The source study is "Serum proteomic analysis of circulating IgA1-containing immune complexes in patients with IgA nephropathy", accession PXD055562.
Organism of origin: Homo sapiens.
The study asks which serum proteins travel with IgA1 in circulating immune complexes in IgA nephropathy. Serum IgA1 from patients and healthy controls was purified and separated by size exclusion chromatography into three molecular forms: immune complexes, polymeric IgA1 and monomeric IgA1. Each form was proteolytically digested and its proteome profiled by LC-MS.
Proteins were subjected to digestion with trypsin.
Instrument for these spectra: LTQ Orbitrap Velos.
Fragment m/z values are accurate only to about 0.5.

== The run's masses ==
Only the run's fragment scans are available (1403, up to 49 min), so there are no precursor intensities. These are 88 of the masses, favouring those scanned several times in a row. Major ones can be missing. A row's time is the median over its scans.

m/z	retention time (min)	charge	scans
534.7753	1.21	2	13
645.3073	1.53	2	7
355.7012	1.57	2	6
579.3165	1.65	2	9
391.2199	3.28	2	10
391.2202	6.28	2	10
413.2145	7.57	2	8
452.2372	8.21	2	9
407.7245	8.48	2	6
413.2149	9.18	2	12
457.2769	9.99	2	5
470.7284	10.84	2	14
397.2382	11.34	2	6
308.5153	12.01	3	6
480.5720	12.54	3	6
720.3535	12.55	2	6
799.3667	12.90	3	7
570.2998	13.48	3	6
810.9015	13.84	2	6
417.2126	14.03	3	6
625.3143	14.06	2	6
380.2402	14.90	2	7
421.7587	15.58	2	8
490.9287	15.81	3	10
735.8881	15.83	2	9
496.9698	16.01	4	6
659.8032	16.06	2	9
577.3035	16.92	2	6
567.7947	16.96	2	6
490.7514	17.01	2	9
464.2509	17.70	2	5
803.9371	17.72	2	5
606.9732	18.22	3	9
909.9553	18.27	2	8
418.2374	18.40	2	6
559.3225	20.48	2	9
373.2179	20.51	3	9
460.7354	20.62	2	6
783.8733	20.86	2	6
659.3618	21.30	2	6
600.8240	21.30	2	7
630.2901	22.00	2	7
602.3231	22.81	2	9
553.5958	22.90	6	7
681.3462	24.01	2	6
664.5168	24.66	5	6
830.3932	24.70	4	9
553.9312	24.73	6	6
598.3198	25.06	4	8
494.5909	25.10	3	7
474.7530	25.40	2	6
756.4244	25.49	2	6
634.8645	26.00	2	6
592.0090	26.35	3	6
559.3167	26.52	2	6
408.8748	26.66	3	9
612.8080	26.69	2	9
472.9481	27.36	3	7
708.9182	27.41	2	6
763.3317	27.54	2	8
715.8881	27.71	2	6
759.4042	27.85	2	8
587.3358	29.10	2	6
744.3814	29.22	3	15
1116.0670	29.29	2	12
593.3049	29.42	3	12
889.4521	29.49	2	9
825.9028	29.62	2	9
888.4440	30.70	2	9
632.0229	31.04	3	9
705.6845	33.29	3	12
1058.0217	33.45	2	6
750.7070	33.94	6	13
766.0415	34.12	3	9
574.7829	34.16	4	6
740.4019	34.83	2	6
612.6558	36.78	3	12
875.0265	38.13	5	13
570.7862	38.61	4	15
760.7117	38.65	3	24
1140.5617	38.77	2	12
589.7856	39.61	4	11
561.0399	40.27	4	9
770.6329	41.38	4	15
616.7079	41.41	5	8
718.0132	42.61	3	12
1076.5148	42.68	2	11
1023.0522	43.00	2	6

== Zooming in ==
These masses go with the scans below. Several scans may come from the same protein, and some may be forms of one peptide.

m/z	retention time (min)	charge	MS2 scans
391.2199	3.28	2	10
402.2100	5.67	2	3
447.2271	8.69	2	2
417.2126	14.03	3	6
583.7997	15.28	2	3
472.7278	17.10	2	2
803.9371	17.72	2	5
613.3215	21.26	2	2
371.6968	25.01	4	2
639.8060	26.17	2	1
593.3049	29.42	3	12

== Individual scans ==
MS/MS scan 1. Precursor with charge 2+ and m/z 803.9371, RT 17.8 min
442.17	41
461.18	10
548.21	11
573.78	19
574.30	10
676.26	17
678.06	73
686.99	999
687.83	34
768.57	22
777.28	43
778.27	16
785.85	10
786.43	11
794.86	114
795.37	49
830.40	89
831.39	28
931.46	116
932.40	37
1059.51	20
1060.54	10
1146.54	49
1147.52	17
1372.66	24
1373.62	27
Top candidate: AYPESKTPLTATLSK - very high
From: Immunoglobulin heavy constant alpha 1 (IGHA1, P01876)
What each peak is: 686.99 = y13++, 931.46 = y9+, 794.86 = prec-H2O++, 830.40 = y8+, 1146.54 = y11+, 777.28 = b7+, 932.40 = y9+ 13C, 831.39 = y8+ 13C, 1373.62 = b13+, 1372.66 = y13+, 768.57 = y14++, 1059.51 = y10+, 1147.52 = y11+ 13C, 676.26 = b6+, 778.27 = b7+ 13C, 548.21 = b5+, 1060.54 = y10+ 13C, 461.18 = b4+

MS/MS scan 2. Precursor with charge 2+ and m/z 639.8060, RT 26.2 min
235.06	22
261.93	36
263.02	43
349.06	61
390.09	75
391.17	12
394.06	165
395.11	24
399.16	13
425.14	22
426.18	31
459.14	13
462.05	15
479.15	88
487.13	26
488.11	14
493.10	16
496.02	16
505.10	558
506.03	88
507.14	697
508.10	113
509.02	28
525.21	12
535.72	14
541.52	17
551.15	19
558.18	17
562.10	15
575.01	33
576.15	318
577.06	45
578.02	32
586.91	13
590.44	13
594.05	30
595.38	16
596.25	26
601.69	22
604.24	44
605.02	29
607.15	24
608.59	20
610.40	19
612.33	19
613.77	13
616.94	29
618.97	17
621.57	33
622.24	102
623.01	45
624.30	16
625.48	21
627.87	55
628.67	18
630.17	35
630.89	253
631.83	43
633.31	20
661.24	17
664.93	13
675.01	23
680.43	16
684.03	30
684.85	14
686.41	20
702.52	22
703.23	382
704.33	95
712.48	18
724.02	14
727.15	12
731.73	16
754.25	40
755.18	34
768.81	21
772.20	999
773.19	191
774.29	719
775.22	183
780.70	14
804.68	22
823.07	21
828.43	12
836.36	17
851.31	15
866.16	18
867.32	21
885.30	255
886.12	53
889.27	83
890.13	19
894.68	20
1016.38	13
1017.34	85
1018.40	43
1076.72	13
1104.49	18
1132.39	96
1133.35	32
Top candidate: YVMLPVADQDQ - very high
From: Haptoglobin (HP, P00738)
What each peak is: 772.20 = y7+, 774.29 = b7+, 507.14 = b4+, 505.10 = y4+, 703.23 = b6+, 576.15 = y5+, 885.30 = y8+, 630.89 = prec-H2O++, 773.19 = y7+ 13C, 775.22 = b7+ 13C, 394.06 = b3+, 508.10 = b4+ 13C, 1132.39 = b10+, 704.33 = b6+ 13C, 506.03 = y4+ 13C, 479.15 = a4+, 1017.34 = b9+, 889.27 = b8+, 390.09 = y3+, 886.12 = y8+ 13C, 577.06 = y5+ 13C, 604.24 = b5+, 263.02 = b2+, 1018.40 = b9+ 13C, 754.25 = y7-H2O+, 261.93 = y2+, 1133.35 = b10+ 13C, 487.13 = y4-H2O+, 395.11 = b3+ 13C, 235.06 = a2+, 867.32 = y8-H2O+, 890.13 = b8+ 13C, 391.17 = y3+ 13C

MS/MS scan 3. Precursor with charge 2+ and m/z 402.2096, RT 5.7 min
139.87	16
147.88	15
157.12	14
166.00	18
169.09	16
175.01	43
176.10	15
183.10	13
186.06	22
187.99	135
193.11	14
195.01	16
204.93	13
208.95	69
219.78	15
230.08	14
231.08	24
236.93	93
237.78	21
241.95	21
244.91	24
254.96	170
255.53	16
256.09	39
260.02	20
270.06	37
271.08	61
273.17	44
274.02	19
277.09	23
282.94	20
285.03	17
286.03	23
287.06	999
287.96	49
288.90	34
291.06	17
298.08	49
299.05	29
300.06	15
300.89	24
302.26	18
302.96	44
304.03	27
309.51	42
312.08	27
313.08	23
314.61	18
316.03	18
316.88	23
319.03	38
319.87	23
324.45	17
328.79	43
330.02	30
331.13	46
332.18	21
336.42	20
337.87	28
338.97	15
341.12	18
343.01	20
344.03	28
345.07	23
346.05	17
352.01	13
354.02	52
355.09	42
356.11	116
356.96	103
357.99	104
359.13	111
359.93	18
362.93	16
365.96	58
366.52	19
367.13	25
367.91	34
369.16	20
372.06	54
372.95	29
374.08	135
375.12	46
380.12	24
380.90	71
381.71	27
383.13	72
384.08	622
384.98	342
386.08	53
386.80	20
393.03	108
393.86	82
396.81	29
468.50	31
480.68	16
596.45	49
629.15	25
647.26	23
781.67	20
Top candidate: PGTEMLR - very low; AARGEGSR - very low
Another sequence also explains some of the peaks.
From: Laminin subunit alpha-5 (LAMA5, O15230), if the peptide is right
What each peak is (best match): 393.03 = prec-H2O++, 175.01 = y1+, 629.15 = b6+

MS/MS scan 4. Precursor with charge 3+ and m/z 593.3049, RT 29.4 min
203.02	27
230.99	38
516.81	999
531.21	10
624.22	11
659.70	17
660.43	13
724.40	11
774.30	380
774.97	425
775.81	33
Top candidate: VMPICLPSKDYAEVGR - high
From: Haptoglobin (HP, P00738)
What each peak is: 516.81 = y14+++, 774.30 = y14++ or b14++, 230.99 = b2+, 203.02 = a2+, 531.21 = y5+

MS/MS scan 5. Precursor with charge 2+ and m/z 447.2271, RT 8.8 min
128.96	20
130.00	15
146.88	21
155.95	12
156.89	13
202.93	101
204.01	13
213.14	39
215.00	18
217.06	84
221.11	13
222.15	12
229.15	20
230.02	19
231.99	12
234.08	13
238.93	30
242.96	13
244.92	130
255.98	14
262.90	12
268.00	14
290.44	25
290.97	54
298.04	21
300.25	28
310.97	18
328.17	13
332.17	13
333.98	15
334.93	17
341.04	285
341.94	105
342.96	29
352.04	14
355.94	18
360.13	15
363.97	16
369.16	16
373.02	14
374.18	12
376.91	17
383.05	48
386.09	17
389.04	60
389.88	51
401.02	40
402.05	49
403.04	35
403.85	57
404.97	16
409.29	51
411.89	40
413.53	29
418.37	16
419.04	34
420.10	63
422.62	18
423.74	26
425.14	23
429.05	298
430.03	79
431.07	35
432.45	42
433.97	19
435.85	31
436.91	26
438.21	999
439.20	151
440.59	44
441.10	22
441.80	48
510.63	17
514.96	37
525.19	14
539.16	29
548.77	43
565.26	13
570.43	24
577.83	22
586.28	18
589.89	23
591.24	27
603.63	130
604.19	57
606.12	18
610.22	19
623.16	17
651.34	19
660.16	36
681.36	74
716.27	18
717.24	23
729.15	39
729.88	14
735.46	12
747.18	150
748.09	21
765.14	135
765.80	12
Top candidate: PDRFSGSK - high
From: Immunoglobulin lambda-1 light chain (P0DOX8) (or a close relative)
What each peak is: 438.21 = prec-H2O++, 341.04 = a3+, 747.18 = b7+, 217.06 = y2-NH3+, 681.36 = y6+, 290.97 = y3+, 213.14 = b2+, 660.16 = b6+, 748.09 = b7+ 13C

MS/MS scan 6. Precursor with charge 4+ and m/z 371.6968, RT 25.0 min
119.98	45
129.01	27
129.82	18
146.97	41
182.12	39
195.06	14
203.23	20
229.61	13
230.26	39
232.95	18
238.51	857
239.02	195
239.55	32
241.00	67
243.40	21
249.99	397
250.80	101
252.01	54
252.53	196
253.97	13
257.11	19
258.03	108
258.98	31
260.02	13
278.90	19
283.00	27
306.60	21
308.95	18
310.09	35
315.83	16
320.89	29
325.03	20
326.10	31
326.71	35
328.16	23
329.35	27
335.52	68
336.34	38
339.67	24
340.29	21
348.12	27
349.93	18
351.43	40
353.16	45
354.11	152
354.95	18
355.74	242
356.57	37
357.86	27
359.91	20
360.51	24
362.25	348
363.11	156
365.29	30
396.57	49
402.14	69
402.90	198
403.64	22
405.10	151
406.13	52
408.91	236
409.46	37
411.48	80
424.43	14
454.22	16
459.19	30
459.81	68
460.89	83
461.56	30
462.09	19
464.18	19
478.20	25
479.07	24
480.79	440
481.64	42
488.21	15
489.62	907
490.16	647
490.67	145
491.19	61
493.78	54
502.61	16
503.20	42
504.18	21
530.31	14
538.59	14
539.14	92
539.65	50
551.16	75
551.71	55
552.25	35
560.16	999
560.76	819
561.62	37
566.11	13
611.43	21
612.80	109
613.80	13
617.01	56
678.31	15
Top candidate: TRFVYHLSDLCK isolated at M+2 - very high
From: Immunoglobulin J chain (JCHAIN, P01591)
What each peak is: 560.16 = b9++, 489.62 = y8++, 249.99 = y2+, 408.91 = y10+++, 402.90 = b6++, 252.53 = b4++, 405.10 = b3+, 612.80 = y10++, 258.03 = b2+, 539.14 = y9++, 406.13 = b3+ 13C, 119.98 = immonium F, 146.97 = y1+, 478.20 = y4+

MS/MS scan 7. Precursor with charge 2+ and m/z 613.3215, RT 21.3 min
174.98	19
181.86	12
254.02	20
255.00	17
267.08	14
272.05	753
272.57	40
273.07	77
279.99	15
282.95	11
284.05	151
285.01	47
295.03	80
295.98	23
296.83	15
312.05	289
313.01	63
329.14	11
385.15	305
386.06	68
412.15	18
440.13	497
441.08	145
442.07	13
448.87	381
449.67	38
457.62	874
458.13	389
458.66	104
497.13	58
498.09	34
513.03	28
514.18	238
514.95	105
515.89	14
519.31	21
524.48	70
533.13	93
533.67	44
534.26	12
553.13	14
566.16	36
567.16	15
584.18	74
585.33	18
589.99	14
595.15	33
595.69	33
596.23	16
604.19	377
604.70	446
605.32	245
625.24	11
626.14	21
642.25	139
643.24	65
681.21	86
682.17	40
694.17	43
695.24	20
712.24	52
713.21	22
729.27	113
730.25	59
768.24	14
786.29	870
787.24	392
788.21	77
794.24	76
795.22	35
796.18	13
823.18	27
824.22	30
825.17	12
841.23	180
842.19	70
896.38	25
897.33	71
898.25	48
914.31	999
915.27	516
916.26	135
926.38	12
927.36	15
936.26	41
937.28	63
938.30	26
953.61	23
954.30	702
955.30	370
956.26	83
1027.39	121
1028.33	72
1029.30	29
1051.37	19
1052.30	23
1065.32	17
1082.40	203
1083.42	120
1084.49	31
Top candidate: RPGM(+15.99)GWPRPR - low; RP(+15.99)GMGWPRPR - low
These differ only in where the modification sits.
From: PIK3R3 upstream open reading frame protein (P3R3URF, A0A087WWA1)
What each peak is (best match): 272.05 = y2+, 954.30 = b8+, 440.13 = b4-H2O+, 458.13 = b4+, 604.19 = prec-H2O++, 955.30 = b8+ 13C, 385.15 = y6++, 897.33 = y7-H2O+, 937.28 = b8-NH3+, 497.13 = b5-H2O+, 694.17 = y5-NH3+, 936.26 = b8-H2O+, 938.30 = b8-NH3+ 13C, 1052.30 = y9-NH3+, 695.24 = y5-NH3+ 13C

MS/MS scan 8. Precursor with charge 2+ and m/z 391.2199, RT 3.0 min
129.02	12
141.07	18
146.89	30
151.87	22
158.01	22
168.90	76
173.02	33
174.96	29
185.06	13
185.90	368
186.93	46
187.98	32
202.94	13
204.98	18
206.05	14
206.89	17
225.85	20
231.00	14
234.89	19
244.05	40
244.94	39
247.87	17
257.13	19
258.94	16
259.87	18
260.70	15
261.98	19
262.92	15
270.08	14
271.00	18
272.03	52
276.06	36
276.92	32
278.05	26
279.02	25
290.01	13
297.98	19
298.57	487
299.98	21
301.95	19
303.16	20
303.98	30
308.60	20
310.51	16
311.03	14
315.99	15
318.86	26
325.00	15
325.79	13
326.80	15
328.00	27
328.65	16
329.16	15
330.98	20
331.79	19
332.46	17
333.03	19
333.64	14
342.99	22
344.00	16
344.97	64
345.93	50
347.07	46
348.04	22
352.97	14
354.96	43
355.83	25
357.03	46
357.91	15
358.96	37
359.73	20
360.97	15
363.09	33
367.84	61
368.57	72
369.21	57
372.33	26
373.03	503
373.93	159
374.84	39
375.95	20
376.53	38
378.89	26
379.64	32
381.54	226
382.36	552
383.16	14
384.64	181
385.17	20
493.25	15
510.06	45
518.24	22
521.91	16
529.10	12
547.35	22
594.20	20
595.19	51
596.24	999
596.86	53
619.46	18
Top candidate: ATVTHPR - low
From: Isoform 2 of Trafficking protein particle complex subunit 9 (TRAPPC9, Q96Q05-2), if the peptide is right
What each peak is: 382.36 = prec-H2O++, 373.03 = b4+, 373.93 = b4+ 13C, 244.05 = a3+, 173.02 = b2+, 174.96 = y1+

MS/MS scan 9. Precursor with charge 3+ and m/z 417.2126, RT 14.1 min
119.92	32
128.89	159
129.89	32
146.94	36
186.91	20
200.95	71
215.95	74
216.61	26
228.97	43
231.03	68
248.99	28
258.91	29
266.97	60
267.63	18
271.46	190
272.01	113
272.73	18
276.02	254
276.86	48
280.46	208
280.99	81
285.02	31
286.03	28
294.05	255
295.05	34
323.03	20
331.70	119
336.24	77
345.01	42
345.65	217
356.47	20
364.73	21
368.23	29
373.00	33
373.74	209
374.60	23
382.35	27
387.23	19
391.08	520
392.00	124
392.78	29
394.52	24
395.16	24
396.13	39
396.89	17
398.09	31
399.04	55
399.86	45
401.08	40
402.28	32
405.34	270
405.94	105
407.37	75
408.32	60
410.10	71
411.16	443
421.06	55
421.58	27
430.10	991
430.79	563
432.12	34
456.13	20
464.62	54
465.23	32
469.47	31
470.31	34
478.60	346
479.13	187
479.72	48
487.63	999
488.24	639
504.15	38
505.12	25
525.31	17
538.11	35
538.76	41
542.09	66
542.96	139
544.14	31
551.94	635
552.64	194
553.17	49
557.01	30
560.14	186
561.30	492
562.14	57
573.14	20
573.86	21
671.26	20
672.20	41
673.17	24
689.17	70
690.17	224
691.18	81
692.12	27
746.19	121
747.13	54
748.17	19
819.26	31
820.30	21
Top candidate: FKDLGEEHFK - very high
From: Albumin (ALB, P02769, Bos taurus), a common contaminant
What each peak is: 487.63 = y8++, 430.10 = y7++, 391.08 = b3+, 561.30 = b5+, 411.16 = prec-H2O+++, 478.60 = b8++, 294.05 = y2+, 276.02 = b2+, 690.17 = b6+, 345.65 = b6++, 373.74 = y6++, 552.64 = b9++, 560.14 = y4+, 128.89 = y1-H2O+, 392.00 = b3+ 13C, 746.19 = y6+, 272.01 = b5-H2O++, 691.18 = b6+ 13C, 410.10 = b7++, 689.17 = y5+, 542.09 = y4-H2O+, 562.14 = b5+ 13C, 747.13 = y6+ 13C, 504.15 = b4+, 146.94 = y1+, 819.26 = b7+, 820.30 = b7+ 13C

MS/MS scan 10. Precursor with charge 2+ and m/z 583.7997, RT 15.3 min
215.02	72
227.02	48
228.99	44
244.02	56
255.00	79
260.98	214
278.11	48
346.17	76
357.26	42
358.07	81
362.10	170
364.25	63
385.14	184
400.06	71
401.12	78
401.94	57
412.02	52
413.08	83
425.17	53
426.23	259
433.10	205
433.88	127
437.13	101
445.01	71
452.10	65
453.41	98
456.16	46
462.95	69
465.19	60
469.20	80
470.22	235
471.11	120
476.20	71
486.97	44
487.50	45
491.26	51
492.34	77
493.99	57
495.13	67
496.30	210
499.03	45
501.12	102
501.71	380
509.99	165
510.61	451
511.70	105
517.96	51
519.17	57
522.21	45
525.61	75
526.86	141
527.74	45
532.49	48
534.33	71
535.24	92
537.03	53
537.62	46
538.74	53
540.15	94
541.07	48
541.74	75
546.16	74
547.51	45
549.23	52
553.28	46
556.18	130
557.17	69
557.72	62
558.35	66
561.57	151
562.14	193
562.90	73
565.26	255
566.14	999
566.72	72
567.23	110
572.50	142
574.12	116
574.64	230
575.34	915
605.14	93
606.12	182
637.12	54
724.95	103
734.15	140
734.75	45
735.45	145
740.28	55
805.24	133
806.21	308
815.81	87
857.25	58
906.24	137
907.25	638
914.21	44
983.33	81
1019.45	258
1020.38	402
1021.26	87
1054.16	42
Top candidate: LAKEYEATLE - very high
From: Albumin (ALB, P02769, Bos taurus), a common contaminant
What each peak is: 510.61 = b9++, 1019.45 = b9+, 574.64 = prec-H2O++, 260.98 = y2+, 433.10 = y4+, 562.14 = y5+, 362.10 = y3+, 734.15 = b6+, 906.24 = b8+, 805.24 = b7+, 605.14 = b5+, 425.17 = b4-NH3+

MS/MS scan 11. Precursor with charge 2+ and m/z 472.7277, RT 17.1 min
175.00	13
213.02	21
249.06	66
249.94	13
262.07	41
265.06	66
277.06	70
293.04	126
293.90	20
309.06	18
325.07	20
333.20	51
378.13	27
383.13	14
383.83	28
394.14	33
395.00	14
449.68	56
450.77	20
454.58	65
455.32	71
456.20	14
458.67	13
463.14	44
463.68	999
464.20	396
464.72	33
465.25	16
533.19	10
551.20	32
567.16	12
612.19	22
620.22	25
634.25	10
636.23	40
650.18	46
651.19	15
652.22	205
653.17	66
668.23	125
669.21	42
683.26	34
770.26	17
Top candidate: not identified

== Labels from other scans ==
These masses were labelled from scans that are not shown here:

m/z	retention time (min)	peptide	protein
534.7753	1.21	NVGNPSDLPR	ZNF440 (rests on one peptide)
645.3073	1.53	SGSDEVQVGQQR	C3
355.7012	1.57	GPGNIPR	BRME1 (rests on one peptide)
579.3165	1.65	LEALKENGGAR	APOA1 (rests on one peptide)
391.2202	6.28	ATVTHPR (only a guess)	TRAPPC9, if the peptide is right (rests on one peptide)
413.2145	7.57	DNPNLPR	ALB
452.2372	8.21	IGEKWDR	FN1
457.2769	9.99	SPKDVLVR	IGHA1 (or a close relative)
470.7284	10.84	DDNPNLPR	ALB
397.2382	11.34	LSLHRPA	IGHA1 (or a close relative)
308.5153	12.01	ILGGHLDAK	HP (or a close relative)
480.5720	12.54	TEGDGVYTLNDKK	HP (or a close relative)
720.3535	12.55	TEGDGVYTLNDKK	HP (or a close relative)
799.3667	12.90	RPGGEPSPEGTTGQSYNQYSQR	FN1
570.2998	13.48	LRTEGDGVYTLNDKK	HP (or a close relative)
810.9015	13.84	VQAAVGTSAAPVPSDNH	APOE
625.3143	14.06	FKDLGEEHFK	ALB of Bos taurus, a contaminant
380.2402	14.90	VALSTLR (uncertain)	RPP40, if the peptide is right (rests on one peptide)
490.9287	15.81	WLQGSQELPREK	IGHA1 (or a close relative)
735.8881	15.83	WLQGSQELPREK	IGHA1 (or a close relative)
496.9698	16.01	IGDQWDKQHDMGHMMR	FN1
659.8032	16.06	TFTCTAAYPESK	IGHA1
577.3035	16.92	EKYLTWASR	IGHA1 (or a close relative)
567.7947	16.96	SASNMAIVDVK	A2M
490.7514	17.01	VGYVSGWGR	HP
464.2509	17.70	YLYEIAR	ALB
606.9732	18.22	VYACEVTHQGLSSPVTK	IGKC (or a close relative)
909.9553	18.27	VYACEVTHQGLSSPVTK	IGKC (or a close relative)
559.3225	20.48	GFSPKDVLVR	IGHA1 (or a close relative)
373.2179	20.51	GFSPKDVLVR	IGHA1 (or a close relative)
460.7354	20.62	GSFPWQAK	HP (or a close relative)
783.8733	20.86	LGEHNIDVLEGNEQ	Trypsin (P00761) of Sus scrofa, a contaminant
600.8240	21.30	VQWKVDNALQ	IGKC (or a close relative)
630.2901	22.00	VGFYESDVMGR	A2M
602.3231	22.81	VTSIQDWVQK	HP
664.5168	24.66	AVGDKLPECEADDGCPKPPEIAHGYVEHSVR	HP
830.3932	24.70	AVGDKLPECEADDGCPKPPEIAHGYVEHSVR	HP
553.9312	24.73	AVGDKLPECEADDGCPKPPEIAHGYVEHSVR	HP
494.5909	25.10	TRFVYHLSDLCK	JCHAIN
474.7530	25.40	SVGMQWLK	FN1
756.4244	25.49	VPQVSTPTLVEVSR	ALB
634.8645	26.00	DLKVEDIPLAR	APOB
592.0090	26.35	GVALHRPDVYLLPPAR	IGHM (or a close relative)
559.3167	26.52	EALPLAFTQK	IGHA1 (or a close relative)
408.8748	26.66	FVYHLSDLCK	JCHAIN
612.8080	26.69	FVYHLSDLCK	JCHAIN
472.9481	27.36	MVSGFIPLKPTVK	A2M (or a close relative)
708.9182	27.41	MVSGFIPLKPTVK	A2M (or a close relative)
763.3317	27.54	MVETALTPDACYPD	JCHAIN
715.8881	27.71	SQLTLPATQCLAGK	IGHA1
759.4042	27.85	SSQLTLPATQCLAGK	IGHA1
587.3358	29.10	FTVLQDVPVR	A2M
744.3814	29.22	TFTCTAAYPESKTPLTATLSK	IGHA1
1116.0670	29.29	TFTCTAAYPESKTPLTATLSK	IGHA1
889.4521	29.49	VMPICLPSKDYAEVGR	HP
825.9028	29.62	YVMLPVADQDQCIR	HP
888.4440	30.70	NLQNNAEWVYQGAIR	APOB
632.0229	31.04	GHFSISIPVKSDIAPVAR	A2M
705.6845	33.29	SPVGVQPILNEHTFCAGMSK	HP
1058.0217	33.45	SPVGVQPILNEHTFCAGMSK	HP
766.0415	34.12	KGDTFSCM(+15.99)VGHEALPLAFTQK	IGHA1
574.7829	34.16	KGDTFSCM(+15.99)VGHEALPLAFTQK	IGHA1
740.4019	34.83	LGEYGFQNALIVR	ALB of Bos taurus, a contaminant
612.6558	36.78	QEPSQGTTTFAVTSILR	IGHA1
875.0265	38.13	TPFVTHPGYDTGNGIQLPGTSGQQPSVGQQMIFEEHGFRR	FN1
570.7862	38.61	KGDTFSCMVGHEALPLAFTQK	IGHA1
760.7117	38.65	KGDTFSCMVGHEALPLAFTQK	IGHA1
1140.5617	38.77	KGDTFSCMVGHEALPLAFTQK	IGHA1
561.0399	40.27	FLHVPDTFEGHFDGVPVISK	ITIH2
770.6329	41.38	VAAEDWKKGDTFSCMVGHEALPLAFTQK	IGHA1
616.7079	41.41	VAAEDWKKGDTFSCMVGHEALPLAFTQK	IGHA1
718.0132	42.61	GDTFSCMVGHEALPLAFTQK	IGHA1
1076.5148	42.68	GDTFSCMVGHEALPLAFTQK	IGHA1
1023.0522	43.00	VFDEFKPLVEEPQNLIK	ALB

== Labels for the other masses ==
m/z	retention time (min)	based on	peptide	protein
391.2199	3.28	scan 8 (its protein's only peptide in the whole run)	ATVTHPR (uncertain)	TRAPPC9, if the peptide is right (rests on one peptide)
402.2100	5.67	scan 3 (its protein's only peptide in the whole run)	PGTEMLR (only a guess)	LAMA5, if the peptide is right (rests on one peptide)
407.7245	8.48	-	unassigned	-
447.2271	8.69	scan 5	PDRFSGSK	Immunoglobulin lambda-1 light chain (P0DOX8) (or a close relative)
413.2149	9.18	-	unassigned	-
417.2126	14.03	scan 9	FKDLGEEHFK	ALB of Bos taurus, a contaminant
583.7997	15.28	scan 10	LAKEYEATLE	ALB of Bos taurus, a contaminant
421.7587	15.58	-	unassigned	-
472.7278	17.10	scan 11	unassigned	-
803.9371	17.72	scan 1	AYPESKTPLTATLSK	IGHA1
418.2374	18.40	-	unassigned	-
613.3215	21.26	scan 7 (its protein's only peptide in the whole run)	RPGM(+15.99)GWPRPR (site uncertain)	P3R3URF (rests on one peptide)
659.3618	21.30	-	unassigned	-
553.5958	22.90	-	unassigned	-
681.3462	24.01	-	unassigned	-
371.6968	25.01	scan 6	TRFVYHLSDLCK isolated at M+2	JCHAIN
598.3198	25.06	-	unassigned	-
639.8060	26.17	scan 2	YVMLPVADQDQ	HP
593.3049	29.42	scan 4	VMPICLPSKDYAEVGR	HP
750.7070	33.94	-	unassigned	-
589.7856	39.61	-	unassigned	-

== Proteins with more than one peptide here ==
- Scans 2 and 4: 2 peptides of Haptoglobin (HP, P00738). These scans cover residues 262-277 and 298-308 of its 406 residues.
- Scans 9 and 10: 2 peptides of Albumin (ALB, P02769, Bos taurus), a common contaminant. These scans cover residues 35-44 and 372-381 of its 607 residues.